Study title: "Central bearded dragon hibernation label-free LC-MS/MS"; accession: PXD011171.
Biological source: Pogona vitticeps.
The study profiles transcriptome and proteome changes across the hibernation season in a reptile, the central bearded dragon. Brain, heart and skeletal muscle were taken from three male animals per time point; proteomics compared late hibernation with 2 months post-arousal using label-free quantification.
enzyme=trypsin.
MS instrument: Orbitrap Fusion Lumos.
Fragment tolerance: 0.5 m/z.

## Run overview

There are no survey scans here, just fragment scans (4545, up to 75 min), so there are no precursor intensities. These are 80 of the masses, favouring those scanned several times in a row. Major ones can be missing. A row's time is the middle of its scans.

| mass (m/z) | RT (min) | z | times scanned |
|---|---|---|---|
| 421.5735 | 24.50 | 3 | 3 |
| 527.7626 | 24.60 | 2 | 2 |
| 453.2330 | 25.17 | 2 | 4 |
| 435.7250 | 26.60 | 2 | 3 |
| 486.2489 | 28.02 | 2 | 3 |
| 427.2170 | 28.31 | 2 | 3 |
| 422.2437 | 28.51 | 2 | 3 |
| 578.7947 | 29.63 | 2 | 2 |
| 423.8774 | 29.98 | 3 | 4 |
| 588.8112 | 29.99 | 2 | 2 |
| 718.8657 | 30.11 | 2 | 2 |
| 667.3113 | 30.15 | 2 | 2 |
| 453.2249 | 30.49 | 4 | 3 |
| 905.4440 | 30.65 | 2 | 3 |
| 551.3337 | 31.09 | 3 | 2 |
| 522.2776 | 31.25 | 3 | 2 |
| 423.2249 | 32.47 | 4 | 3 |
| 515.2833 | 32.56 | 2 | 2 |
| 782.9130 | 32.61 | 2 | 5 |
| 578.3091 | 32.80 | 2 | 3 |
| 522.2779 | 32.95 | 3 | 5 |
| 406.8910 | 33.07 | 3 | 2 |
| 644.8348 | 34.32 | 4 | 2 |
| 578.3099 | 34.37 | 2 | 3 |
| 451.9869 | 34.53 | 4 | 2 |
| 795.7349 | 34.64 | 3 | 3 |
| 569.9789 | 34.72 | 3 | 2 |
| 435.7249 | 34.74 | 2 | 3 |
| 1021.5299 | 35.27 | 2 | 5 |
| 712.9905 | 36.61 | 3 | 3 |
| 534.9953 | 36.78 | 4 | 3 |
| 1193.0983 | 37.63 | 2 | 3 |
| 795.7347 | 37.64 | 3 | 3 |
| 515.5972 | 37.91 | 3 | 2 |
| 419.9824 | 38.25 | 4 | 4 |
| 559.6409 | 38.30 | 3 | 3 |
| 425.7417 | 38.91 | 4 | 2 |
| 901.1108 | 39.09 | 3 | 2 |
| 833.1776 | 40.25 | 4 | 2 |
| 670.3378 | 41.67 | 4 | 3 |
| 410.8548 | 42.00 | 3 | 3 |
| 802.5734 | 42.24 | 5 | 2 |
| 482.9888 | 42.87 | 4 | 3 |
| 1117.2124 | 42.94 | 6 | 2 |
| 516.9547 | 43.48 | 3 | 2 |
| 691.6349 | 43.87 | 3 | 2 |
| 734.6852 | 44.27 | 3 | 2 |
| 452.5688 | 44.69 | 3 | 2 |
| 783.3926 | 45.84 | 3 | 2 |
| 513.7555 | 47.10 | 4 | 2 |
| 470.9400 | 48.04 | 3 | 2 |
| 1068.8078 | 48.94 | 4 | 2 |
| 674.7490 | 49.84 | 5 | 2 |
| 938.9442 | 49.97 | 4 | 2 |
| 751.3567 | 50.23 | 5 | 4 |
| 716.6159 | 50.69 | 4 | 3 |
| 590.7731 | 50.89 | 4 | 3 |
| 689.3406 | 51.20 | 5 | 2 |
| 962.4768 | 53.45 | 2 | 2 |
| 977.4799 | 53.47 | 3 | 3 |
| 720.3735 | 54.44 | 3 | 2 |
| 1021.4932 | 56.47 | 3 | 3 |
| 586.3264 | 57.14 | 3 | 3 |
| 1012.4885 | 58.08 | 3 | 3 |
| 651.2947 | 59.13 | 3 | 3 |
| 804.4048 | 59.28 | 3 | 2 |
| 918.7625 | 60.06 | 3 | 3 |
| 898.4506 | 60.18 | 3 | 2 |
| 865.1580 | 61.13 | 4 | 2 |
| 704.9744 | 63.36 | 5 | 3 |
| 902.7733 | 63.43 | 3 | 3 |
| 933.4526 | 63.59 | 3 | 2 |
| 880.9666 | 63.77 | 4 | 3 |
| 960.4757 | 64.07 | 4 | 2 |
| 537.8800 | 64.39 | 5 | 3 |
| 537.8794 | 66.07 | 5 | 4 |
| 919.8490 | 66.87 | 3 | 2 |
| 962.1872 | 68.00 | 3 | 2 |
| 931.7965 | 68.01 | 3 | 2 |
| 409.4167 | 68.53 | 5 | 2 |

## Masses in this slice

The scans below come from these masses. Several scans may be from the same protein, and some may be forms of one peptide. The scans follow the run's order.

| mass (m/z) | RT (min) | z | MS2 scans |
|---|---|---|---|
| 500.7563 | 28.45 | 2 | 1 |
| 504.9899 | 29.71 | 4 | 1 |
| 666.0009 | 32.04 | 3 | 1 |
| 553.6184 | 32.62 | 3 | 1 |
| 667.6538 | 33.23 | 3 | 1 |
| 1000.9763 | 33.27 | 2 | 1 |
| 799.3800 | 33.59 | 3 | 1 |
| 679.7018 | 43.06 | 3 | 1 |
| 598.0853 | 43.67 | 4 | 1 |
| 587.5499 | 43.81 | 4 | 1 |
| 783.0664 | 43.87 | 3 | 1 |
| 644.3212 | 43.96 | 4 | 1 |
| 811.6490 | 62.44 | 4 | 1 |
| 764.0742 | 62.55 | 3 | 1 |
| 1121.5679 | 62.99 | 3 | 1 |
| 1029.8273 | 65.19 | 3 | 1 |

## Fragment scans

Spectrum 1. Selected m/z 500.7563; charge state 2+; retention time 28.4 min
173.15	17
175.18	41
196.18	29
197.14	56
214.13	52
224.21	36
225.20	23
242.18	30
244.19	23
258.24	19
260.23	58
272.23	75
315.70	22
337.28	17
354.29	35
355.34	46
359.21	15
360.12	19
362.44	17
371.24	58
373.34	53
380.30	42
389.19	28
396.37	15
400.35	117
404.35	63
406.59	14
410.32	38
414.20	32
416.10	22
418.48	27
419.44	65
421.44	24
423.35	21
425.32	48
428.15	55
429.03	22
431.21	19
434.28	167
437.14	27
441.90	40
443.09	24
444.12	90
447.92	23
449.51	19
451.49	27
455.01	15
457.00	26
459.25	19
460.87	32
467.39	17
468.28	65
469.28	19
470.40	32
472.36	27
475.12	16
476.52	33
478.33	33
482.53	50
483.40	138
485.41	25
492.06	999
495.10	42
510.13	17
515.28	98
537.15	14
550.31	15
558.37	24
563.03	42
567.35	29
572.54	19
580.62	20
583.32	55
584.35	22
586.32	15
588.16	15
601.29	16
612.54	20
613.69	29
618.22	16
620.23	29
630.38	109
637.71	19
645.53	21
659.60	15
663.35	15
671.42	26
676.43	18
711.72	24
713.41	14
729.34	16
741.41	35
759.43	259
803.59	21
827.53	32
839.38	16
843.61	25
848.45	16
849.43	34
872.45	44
Assignments: 175.18 y1, 214.13 a2, 224.21 b2-H2O, 242.18 b2, 272.23 y2, 354.29 b3-NH3, 371.24 b3, 400.35 y3, 468.28 b4-H2O, 492.06 prec-H2O(2+), 515.28 y4, 583.32 b5-H2O, 630.38 y5, 741.41 y6-H2O, 759.43 y6, 872.45 y7
Candidate: QLEDDKPR
Confidence in the match: 99%
Protein: Eukaryotic translation initiation factor 4B (EIF4B, A0A6J0SHE3)

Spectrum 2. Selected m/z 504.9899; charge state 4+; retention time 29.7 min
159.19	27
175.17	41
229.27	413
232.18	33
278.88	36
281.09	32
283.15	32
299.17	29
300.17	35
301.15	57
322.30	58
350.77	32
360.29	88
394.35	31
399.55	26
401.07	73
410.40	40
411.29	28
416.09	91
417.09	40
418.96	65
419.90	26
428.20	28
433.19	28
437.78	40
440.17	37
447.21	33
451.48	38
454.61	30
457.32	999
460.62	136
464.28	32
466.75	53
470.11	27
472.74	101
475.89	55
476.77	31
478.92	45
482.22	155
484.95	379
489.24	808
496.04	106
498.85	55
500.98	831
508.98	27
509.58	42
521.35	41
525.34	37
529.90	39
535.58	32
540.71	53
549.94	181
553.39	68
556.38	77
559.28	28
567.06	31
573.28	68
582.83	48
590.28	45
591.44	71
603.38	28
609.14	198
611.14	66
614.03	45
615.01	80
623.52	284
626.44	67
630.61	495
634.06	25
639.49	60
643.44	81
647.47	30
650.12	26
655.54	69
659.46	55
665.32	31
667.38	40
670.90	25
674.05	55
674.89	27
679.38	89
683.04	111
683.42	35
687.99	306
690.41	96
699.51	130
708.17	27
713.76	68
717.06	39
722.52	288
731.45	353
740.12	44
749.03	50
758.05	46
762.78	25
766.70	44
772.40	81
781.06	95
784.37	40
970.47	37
Assignments: 175.17 y1, 229.27 y4(2+), 232.18 y2, 301.15 b3, 360.29 y3, 416.09 b11(3+), 457.32 y4, 460.62 y8(2+), 484.95 b9(2+), 549.94 b10(2+), 556.38 y5, 623.52 b11(2+), 630.61 y17(3+), 643.44 y6, 687.99 b12(2+), 722.52 b13-H2O(2+), 731.45 b13(2+), 772.40 y7, 781.06 b14(2+)
Candidate: KGDENRPDGEM(ox)ESVPKGR
Confidence in the match: 99%
Protein: Eukaryotic translation initiation factor 4B (EIF4B, A0A6J0SHE3)

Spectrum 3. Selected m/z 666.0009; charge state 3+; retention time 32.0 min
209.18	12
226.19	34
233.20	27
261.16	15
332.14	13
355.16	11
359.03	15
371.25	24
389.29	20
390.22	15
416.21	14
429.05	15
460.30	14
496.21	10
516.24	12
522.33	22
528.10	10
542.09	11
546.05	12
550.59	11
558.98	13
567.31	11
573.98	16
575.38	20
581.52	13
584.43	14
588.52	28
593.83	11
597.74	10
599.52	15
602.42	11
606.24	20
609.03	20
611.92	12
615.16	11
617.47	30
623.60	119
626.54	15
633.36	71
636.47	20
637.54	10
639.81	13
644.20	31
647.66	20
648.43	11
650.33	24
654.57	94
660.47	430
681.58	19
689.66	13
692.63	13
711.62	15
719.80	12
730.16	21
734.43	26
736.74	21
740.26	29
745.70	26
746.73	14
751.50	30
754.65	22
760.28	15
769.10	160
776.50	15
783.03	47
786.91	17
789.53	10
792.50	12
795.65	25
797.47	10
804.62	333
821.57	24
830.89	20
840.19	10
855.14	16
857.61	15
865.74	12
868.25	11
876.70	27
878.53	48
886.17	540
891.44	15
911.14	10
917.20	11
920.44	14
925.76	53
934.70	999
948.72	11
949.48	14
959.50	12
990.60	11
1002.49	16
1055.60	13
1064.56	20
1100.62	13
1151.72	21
Assignments: 226.19 b2, 371.25 b3-H2O, 389.29 b3, 588.52 b12(2+), 623.60 y20(3+) or b13-NH3(2+), 633.36 y7, 654.57 y14(2+), 660.47 prec-H2O(3+), 734.43 y8, 740.26 y16(2+), 754.65 b16(2+), 769.10 y17(2+), 804.62 y18(2+), 821.57 y9, 878.53 y10, 886.17 y19(2+), 934.70 y20(2+), 1064.56 y12, 1151.72 y13
Candidate: KPYAGGDRSSVGSTGSVASGR
Confidence in the match: 99%
Protein: Caskin-1 isoform X1 (CASKIN1, A0ABM5EZ74)

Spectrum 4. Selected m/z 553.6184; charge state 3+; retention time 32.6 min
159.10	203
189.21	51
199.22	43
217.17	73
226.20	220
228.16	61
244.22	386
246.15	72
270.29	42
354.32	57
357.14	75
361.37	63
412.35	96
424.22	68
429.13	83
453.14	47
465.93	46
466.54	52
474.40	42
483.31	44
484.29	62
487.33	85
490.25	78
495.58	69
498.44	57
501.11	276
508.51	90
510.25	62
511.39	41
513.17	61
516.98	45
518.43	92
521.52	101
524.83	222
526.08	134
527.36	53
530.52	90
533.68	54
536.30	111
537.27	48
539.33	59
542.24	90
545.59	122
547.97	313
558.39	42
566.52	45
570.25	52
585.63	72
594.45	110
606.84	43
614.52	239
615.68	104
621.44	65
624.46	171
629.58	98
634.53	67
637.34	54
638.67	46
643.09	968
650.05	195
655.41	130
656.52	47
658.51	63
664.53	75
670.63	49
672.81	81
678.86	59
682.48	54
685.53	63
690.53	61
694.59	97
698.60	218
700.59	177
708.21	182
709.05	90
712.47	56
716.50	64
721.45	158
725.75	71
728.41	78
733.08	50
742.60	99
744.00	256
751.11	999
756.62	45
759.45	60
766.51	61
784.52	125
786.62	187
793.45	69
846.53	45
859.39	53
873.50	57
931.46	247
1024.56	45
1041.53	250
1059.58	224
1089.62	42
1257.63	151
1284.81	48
Assignments: 159.10 b2, 226.20 y2-H2O, 228.16 b3-H2O, 244.22 y2, 246.15 b3, 357.14 b4-H2O, 412.35 y4, 429.13 y11(3+) or b8-H2O(2+), 501.11 y13(3+), 521.52 y9-H2O(2+), 524.83 y14(3+), 530.52 y9(2+), 547.97 prec-H2O(3+), 594.45 y10(2+), 624.46 b11(2+), 637.34 y6-H2O, 643.09 y11(2+), 655.41 y6, 656.52 y6 13C, 672.81 b12(2+), 708.21 b13(2+), 728.41 b7, 751.11 y13(2+), 784.52 y7, 786.62 y14(2+), 931.46 y8, 1041.53 y9-H2O, 1059.58 y9, 1284.81 y11
Candidate: SASEPKKFEENPAPK
Confidence in the match: 99%
Protein: Eukaryotic translation initiation factor 4B (EIF4B, A0A6J0SHE3)

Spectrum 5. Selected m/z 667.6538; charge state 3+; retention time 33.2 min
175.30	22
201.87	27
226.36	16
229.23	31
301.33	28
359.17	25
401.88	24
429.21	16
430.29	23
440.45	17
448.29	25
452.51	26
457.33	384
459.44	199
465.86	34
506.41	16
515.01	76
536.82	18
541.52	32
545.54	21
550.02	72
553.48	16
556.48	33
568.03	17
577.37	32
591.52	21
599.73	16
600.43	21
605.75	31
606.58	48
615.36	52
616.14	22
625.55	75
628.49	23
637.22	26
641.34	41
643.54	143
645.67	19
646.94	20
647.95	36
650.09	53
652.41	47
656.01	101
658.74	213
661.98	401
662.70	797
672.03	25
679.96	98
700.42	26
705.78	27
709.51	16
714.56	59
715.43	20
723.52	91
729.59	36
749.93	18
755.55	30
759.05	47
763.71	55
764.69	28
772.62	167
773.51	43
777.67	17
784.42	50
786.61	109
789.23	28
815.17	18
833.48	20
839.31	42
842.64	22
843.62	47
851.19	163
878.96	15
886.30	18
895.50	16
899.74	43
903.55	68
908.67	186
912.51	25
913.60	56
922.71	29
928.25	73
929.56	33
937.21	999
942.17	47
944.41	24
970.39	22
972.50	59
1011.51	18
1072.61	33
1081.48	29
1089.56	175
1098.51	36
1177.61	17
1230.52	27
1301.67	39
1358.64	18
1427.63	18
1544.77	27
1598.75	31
Relative to scan 2, the neutral mass is about 15.99 Da lighter. Shared peaks include scan 2's b3, b10(2+), y1, y4, y4(2+), y5, y6 and y7. Shifted by that mass, divided by the ion's charge: that scan's b11(2+) to 615.36, b12(2+) to 679.96, b13(2+) to 723.52.
Assignments: 175.30 y1, 229.23 y4(2+), 301.33 b3, 430.29 b4, 457.33 y4, 545.54 y10(2+), 550.02 b10(2+), 556.48 y5, 615.36 b11(2+), 643.54 y6, 661.98 prec-H2O(3+), 679.96 b12(2+), 700.42 b6, 723.52 b13(2+), 729.59 y13(2+), 772.62 y7, 773.51 y7 13C, 786.61 y14(2+), 851.19 y15(2+), 903.55 y8, 908.67 y16(2+), 912.51 b8, 937.21 y17(2+), 1072.61 y10-NH3, 1081.48 b10-NH3, 1089.56 y10, 1098.51 b10, 1301.67 y12, 1358.64 b12, 1544.77 b14
Candidate: KGDENRPDGEMESVPKGR
Confidence in the match: 99%
Protein: Eukaryotic translation initiation factor 4B (EIF4B, A0A6J0SHE3)

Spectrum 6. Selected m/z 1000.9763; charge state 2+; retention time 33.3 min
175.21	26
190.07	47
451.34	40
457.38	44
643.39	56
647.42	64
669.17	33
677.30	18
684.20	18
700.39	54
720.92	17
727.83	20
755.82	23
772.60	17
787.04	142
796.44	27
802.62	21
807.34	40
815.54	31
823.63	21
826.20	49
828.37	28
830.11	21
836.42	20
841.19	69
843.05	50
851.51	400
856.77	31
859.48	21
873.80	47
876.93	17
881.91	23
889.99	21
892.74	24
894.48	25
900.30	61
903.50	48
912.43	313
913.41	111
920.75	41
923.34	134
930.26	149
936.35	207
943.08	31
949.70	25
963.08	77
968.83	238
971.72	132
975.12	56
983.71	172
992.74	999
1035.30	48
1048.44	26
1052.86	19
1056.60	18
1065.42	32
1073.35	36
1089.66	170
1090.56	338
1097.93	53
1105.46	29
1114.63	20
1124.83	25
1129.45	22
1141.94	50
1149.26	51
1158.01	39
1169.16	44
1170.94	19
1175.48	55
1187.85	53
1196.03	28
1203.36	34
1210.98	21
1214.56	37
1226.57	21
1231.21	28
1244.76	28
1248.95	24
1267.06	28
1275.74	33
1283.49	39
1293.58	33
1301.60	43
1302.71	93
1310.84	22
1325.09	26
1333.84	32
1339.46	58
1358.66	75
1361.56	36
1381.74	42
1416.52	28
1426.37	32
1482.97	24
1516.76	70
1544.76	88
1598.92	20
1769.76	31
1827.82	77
The same neutral mass as scan 5, at another charge and at about the same time. Recurring here: scan 5's b14, y1, y4, y6, y7, y8, y10 and y12.
Assignments: 175.21 y1, 457.38 y4, 643.39 y6, 700.39 b6, 772.60 y7, 894.48 b8-H2O, 903.50 y8, 912.43 b8, 913.41 b8 13C, 1089.66 y10, 1301.60 y12, 1358.66 b12, 1516.76 a14, 1544.76 b14, 1769.76 b16
Candidate: KGDENRPDGEMESVPKGR
Confidence in the match: 90%
Protein: Eukaryotic translation initiation factor 4B (EIF4B, A0A6J0SHE3)

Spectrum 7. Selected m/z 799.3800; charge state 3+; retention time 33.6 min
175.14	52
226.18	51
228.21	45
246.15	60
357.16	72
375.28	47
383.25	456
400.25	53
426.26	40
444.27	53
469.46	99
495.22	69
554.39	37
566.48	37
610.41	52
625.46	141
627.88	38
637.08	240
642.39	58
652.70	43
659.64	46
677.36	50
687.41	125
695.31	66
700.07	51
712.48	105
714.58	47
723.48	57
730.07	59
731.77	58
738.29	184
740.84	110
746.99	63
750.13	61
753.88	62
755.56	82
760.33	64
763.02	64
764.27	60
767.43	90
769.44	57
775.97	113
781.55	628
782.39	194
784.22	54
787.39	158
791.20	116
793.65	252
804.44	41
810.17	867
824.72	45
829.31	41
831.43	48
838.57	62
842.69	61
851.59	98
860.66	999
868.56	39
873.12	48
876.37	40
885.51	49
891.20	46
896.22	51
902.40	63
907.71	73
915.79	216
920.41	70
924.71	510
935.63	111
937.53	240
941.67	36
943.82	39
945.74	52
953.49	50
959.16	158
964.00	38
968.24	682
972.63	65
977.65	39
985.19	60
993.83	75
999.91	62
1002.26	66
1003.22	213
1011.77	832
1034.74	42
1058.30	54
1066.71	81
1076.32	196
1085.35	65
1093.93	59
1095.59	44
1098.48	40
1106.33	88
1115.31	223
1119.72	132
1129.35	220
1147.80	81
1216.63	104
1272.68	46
Assignments: 175.14 y1, 246.15 b3, 357.16 b4-H2O, 375.28 b4, 637.08 y13(2+), 687.41 y14(2+), 738.29 y15(2+), 781.55 y16(2+), 793.65 prec-H2O(3+), 810.17 y17(2+), 831.43 y8, 851.59 b19-H2O(2+) or y18-H2O(2+), 860.66 y18(2+) or b19(2+), 924.71 y19(2+), 959.16 y20-H2O(2+), 968.24 y20(2+), 1011.77 y21(2+), 1076.32 y22(2+), 1119.72 y23(2+), 1147.80 y24(2+), 1272.68 y13
Candidate: TGSESSQTGSTTPSVGTGPTGRTSR
Confidence in the match: 99%
Protein: Eukaryotic translation initiation factor 4B (EIF4B, A0A6J0SHE3)

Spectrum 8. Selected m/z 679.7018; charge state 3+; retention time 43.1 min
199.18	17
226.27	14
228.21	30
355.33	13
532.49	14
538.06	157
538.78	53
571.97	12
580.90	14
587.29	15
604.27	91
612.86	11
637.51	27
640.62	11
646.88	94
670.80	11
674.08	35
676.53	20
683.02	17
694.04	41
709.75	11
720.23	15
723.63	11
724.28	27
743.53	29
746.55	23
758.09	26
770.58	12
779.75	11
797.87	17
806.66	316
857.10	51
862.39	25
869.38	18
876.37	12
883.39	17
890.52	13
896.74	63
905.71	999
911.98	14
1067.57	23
Assignments: 228.21 b2, 538.06 b10-H2O(2+) or y14(3+), 604.27 y16(3+), 637.51 y11(2+), 646.88 y17(3+), 694.04 y12(2+), 743.53 y6, 746.55 b7-H2O, 758.09 y13(2+), 806.66 y14(2+), 857.10 y15(2+), 905.71 y16(2+)
Candidate: VKPTPQLLSQSDRPMSPR
Confidence in the match: 99%
Protein: Caskin-1 isoform X1 (CASKIN1, A0ABM5EZ74)

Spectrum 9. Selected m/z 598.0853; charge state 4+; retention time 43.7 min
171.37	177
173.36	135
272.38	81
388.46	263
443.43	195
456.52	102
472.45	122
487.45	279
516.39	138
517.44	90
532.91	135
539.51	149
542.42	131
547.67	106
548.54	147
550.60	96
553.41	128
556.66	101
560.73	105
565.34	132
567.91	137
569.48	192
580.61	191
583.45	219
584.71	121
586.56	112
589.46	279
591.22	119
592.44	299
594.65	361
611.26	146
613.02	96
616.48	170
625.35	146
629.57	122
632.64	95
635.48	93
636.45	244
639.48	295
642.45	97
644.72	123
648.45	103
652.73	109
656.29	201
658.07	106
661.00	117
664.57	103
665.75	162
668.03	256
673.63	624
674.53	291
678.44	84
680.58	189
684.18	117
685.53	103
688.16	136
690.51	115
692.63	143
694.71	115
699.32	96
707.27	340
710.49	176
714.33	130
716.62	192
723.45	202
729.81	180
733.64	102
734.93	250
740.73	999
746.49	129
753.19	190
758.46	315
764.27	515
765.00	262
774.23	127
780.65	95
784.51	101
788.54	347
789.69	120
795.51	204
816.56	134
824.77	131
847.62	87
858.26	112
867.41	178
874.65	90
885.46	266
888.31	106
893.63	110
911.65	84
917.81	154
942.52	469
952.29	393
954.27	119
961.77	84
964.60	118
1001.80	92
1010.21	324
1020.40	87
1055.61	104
Assignments: 171.37 b2, 272.38 b3, 388.46 y3, 487.45 y4, 616.48 y5, 632.64 b12(2+), 642.45 b7, 673.63 y6, 674.53 y6 13C, 692.63 y13(2+), 740.73 y21(3+), 753.19 b15(2+), 764.27 y22(3+), 788.54 y7, 789.69 y7 13C, 874.65 y16(2+), 885.46 y8, 942.52 y9, 952.29 b19(2+), 1010.21 y19(2+), 1055.61 y10
Candidate: VATVLASVKHKEAIGPDGEVVNR
Confidence in the match: 99%
Protein: Caskin-1 isoform X1 (CASKIN1, A0ABM5EZ74)

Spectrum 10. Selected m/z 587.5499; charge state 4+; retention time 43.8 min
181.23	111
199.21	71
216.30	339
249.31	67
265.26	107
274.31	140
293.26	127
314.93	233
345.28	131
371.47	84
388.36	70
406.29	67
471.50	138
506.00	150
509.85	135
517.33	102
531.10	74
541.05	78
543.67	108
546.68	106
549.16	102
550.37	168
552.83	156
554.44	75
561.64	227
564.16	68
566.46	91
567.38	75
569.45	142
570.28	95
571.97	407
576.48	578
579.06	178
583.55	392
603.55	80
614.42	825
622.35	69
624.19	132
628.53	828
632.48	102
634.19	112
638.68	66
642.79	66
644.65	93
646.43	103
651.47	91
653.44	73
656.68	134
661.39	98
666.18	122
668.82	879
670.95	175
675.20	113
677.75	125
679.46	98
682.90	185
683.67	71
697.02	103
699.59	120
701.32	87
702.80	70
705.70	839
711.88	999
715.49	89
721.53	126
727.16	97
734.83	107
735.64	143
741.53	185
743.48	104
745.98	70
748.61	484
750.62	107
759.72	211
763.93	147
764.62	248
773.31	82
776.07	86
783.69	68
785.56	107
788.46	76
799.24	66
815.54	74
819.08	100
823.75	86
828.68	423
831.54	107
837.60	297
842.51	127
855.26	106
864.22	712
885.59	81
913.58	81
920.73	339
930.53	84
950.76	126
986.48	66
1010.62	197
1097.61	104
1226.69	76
Assignments: 199.21 b2-NH3, 216.30 b2, 274.31 y2, 314.93 y5(2+), 345.28 b3, 371.47 y6(2+), 506.00 y9(2+), 561.64 b10(2+), 576.48 y16(3+), 628.53 y5, 741.53 y6, 763.93 y14(2+), 828.68 y15(2+), 842.51 y7, 864.22 y16(2+), 913.58 y8, 920.73 y17(2+), 1010.62 y9, 1097.61 y10, 1226.69 y11
Candidate: SQEYLAEDGKESPATLPKEVR
Confidence in the match: 99%
Protein: Caskin-1 isoform X1 (CASKIN1, A0ABM5EZ74)

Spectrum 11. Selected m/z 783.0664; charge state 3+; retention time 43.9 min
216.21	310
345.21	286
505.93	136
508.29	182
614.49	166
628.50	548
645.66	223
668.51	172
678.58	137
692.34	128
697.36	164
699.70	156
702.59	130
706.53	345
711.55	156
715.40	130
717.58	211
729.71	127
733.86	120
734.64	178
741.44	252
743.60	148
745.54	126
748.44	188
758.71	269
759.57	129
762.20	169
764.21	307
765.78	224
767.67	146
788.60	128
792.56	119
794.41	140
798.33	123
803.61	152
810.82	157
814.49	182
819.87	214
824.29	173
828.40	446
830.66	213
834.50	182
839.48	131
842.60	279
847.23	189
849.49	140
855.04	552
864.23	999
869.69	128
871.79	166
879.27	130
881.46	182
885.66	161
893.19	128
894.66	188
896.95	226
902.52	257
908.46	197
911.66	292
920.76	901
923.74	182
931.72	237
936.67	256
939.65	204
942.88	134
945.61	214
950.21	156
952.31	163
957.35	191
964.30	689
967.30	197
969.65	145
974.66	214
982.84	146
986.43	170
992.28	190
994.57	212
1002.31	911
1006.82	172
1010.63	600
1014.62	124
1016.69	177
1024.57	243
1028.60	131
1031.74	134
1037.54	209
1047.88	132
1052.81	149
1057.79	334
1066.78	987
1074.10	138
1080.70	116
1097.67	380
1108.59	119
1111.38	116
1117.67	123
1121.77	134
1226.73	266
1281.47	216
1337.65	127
Same neutral mass as scan 10, at another charge and at about the same time. The peaks in common include that scan's y7, y9, y10, y11, y14(2+), y15(2+), y16(2+) and y17(2+).
Assignments: 216.21 b2, 345.21 b3, 508.29 b4, 628.50 y5, 692.34 b6, 706.53 y13(2+), 741.44 y6, 764.21 y14(2+), 828.40 y15(2+), 842.60 y7, 855.04 y16-H2O(2+), 864.23 y16(2+), 920.76 y17(2+), 1002.31 y18(2+), 1010.63 y9, 1037.54 b19(2+), 1057.79 y19-H2O(2+), 1066.78 y19(2+), 1097.67 y10, 1226.73 y11, 1337.65 b12
Candidate: SQEYLAEDGKESPATLPKEVR
Confidence in the match: 99%
Protein: Caskin-1 isoform X1 (CASKIN1, A0ABM5EZ74)

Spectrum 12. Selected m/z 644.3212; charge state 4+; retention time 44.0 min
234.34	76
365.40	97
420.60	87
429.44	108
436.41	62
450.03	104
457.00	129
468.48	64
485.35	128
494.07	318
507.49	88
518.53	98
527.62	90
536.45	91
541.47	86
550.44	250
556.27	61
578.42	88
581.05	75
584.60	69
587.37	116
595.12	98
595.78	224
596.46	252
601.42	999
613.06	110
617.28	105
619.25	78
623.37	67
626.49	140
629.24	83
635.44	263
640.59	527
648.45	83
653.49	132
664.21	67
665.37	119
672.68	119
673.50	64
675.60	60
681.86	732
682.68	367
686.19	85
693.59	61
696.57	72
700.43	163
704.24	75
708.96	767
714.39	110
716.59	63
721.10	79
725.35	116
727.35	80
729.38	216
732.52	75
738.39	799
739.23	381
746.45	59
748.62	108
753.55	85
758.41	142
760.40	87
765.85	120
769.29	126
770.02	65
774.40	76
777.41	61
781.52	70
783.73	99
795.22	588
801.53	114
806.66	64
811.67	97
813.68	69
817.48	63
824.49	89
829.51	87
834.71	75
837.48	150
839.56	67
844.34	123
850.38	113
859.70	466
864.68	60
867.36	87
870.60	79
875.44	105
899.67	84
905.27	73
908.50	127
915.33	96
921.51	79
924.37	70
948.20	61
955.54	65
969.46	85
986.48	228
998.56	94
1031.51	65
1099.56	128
Assignments: 234.34 y2, 365.40 b7(2+) or y3, 429.44 b8(2+), 436.41 y4, 494.07 b9(2+), 550.44 b10(2+), 578.42 y6, 595.78 y13(2+), 635.44 b12(2+), 653.49 y14(2+), 665.37 y7, 681.86 y15(2+), 729.38 b7, 738.39 y16(2+), 770.02 b15(2+), 795.22 y17(2+), 837.48 y9, 859.70 y18(2+), 908.50 y10, 955.54 b19(2+), 969.46 b9-NH3, 986.48 b9, 1099.56 b10
Candidate: AKHMSSSQELLGDGPKAATSAAAMSK
Confidence in the match: 99%
Protein: Caskin-1 isoform X1 (CASKIN1, A0ABM5EZ74)

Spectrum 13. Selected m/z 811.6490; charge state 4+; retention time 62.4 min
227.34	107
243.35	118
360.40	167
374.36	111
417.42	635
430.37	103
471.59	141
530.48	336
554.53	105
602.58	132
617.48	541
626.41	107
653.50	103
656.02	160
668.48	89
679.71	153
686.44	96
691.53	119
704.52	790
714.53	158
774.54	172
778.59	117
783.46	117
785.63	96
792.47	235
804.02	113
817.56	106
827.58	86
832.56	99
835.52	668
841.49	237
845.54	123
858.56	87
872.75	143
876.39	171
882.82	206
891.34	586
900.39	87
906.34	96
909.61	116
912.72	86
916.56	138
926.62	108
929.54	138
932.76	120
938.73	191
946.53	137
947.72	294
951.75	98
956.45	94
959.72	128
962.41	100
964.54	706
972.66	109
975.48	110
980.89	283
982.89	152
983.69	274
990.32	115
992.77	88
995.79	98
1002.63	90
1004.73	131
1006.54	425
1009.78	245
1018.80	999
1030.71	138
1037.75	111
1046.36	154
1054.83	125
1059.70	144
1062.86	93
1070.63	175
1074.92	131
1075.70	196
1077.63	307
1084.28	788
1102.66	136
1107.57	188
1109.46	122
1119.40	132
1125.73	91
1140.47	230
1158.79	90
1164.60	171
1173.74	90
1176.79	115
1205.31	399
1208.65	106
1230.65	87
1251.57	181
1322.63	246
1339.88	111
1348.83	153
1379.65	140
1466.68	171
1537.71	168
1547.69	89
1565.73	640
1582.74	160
Assignments: 360.40 y4, 417.42 y5, 430.37 b4, 530.48 y6, 617.48 y7, 686.44 y8-H2O, 704.52 y8, 783.46 b17(2+), 792.47 b8, 835.52 y9, 891.34 b19(2+), 946.53 y10-H2O, 947.72 b20(2+), 964.54 y10, 1006.54 b10, 1009.78 b22-H2O(2+), 1018.80 b22(2+), 1077.63 y11, 1084.28 b23(2+), 1107.57 b11, 1164.60 b12, 1205.31 b25(2+), 1208.65 y12, 1251.57 b13, 1322.63 b14, 1348.83 b28-H2O(2+), 1379.65 b15, 1466.68 b16, 1565.73 b17
Candidate: RASDFGGTVDTGSAGSVKSIAAMLEMSSIGGGAR
Confidence in the match: 99%
Protein: Caskin-1 isoform X1 (CASKIN1, A0ABM5EZ74)

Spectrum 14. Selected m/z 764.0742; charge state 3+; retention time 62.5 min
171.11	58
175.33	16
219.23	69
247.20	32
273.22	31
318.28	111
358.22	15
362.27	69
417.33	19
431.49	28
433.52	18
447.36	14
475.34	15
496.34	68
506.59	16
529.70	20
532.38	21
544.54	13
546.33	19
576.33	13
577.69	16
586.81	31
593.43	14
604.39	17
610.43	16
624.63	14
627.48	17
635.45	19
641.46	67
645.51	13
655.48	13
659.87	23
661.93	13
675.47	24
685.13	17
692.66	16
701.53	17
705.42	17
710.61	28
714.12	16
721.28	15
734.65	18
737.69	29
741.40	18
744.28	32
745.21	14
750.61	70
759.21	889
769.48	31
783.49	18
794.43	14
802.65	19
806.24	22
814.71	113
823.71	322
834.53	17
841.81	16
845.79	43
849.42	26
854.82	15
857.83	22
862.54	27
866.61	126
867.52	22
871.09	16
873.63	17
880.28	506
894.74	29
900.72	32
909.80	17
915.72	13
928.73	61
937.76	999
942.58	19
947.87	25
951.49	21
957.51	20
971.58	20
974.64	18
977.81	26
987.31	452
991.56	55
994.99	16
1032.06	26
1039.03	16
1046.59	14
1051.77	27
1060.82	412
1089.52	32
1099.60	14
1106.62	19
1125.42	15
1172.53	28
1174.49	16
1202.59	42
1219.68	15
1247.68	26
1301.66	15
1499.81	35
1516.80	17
Assignments: 171.11 b2, 318.28 b3, 496.34 y8(2+), 532.38 b5, 641.46 b12-H2O(2+), 659.87 y11(2+), 710.61 y12(2+), 759.21 y13(2+), 814.71 y14-H2O(2+), 823.71 y14(2+), 849.42 b15(2+), 862.54 y7, 880.28 y15(2+), 937.76 y16(2+), 987.31 y17(2+), 991.56 y8, 1060.82 y18(2+), 1089.52 y9-NH3, 1499.81 y13-NH3
Candidate: AVFVDLEPTVIDEIRTGPYR
Confidence in the match: 99%
Protein: Tubulin alpha chain (TUBA4A, A0A6J0THA7)

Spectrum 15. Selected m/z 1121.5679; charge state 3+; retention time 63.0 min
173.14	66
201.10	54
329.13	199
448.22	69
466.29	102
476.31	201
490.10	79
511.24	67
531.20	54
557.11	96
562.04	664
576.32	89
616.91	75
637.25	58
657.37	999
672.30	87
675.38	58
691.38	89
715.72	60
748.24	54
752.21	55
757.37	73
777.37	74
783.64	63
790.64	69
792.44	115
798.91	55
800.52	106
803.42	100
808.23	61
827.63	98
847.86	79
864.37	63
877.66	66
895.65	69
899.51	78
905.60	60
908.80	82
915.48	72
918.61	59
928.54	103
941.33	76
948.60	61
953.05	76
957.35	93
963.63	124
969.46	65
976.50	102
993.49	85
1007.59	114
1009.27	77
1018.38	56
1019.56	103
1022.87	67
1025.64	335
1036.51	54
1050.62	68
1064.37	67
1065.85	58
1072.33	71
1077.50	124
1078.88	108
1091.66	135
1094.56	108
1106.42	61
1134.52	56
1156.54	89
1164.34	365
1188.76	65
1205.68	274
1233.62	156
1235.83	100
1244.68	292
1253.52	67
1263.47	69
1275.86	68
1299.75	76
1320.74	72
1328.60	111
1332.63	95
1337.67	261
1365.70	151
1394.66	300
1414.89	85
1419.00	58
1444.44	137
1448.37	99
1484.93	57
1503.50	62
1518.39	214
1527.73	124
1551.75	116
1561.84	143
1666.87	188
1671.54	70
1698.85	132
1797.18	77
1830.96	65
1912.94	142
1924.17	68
Assignments: 173.14 a2, 329.13 b3, 448.22 a4, 476.31 b4, 562.04 y12(2+), 657.37 y7, 672.30 b6-H2O, 827.63 y9, 918.61 b16(2+), 928.54 y10, 1007.59 y11-H2O, 1018.38 b8-H2O, 1019.56 b8-NH3, 1025.64 y11, 1036.51 b8, 1164.34 y23(2+), 1233.62 y13-NH3, 1337.67 y25(2+), 1394.66 y26(2+), 1444.44 y27(2+), 1527.73 y15
Candidate: SIQFVDWC(cam)PTGFKVGINYQPPTAVPGGDLAK
Confidence in the match: 90%
Protein: Tubulin alpha chain (TUBA4A, A0A6J0THA7)

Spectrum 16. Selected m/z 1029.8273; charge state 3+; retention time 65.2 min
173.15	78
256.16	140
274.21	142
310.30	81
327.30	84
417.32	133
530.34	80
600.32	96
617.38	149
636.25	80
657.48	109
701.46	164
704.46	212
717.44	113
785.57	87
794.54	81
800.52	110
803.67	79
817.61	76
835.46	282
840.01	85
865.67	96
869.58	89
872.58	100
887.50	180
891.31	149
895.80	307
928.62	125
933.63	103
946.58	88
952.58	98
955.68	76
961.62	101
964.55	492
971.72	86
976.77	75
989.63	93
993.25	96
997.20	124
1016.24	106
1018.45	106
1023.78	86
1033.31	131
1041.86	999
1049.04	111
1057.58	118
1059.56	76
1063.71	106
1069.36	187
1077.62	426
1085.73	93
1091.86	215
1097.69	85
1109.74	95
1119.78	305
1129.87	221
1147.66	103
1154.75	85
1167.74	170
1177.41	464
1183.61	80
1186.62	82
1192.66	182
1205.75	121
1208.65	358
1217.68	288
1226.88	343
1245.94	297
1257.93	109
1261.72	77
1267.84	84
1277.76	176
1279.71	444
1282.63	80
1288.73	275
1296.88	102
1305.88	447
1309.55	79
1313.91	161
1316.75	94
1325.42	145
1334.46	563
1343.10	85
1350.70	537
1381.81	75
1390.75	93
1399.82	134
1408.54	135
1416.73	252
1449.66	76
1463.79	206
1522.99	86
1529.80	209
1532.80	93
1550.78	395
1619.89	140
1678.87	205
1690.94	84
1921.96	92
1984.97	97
Relative to scan 13, this peptide measures about 156.11 Da lighter. Shared peaks include that scan's y5, y6, y7, y8, y9, y10, y11 and y12. Shifted by that mass, divided by the ion's charge: scan 13's b4 to 274.21 (b3 here), b8 to 636.25 (b7 here), b20(2+) to 869.58 (b19(2+) here).
Assignments: 256.16 b3-H2O, 274.21 b3, 417.32 y5, 530.34 y6, 617.38 y7, 636.25 b7, 704.46 y8, 717.44 b8-H2O, 835.46 y9, 840.01 y17(2+), 869.58 b19(2+), 946.58 y10-H2O, 952.58 y20-H2O(2+), 961.62 y20(2+), 964.55 y10, 997.20 y21(2+) or b22-H2O(2+), 1059.56 y11-H2O, 1069.36 y23(2+), 1077.62 y11, 1119.78 y24(2+), 1177.41 y25(2+), 1183.61 b25-H2O(2+), 1192.66 b25(2+), 1208.65 y12, 1217.68 y26-H2O(2+), 1226.88 y26(2+), 1261.72 y13-H2O, 1279.71 y13, 1282.63 a15, 1296.88 y28-H2O(2+), 1305.88 y28(2+), 1334.46 y29(2+), 1350.70 y14, 1463.79 y15, 1532.80 y16-H2O, 1550.78 y16, 1678.87 y17, 1921.96 y20
Candidate: ASDFGGTVDTGSAGSVKSIAAMLEMSSIGGGAR
Confidence in the match: 99%
Protein: Caskin-1 isoform X1 (CASKIN1, A0ABM5EZ74)

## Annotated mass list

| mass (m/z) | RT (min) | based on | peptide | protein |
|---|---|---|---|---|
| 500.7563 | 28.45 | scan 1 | QLEDDKPR | EIF4B |
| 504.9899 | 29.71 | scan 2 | KGDENRPDGEM(ox)ESVPKGR | EIF4B |
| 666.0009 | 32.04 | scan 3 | KPYAGGDRSSVGSTGSVASGR | CASKIN1 |
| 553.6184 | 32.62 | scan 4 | SASEPKKFEENPAPK | EIF4B |
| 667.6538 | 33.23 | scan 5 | KGDENRPDGEMESVPKGR | EIF4B |
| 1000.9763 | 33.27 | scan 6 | KGDENRPDGEMESVPKGR | EIF4B |
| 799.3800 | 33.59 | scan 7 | TGSESSQTGSTTPSVGTGPTGRTSR | EIF4B |
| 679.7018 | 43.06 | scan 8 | VKPTPQLLSQSDRPMSPR | CASKIN1 |
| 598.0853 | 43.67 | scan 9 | VATVLASVKHKEAIGPDGEVVNR | CASKIN1 |
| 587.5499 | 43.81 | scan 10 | SQEYLAEDGKESPATLPKEVR | CASKIN1 |
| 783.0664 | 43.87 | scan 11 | SQEYLAEDGKESPATLPKEVR | CASKIN1 |
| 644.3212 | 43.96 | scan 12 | AKHMSSSQELLGDGPKAATSAAAMSK | CASKIN1 |
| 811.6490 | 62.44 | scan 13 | RASDFGGTVDTGSAGSVKSIAAMLEMSSIGGGAR | CASKIN1 |
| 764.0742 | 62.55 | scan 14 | AVFVDLEPTVIDEIRTGPYR | TUBA4A |
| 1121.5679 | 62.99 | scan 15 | SIQFVDWC(cam)PTGFKVGINYQPPTAVPGGDLAK | TUBA4A |
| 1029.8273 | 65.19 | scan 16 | ASDFGGTVDTGSAGSVKSIAAMLEMSSIGGGAR | CASKIN1 |

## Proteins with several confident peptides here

- Scans 1, 2, 4, 5, 6 and 7: 4 peptides of Eukaryotic translation initiation factor 4B (EIF4B, A0A6J0SHE3). These scans cover residues 389-396, 419-443, 536-553 and 585-599 of its 624 residues.
- Scans 3, 8, 9, 10, 11, 12, 13 and 16: 7 peptides of Caskin-1 isoform X1 (CASKIN1, A0ABM5EZ74). These scans cover residues 471-491, 809-855, 912-929, 1095-1128 and 1163-1185 of its 1568 residues.
- Scans 14 and 15: 2 peptides of Tubulin alpha chain (TUBA4A, A0A6J0THA7). These scans cover residues 65-84 and 340-370 of its 448 residues.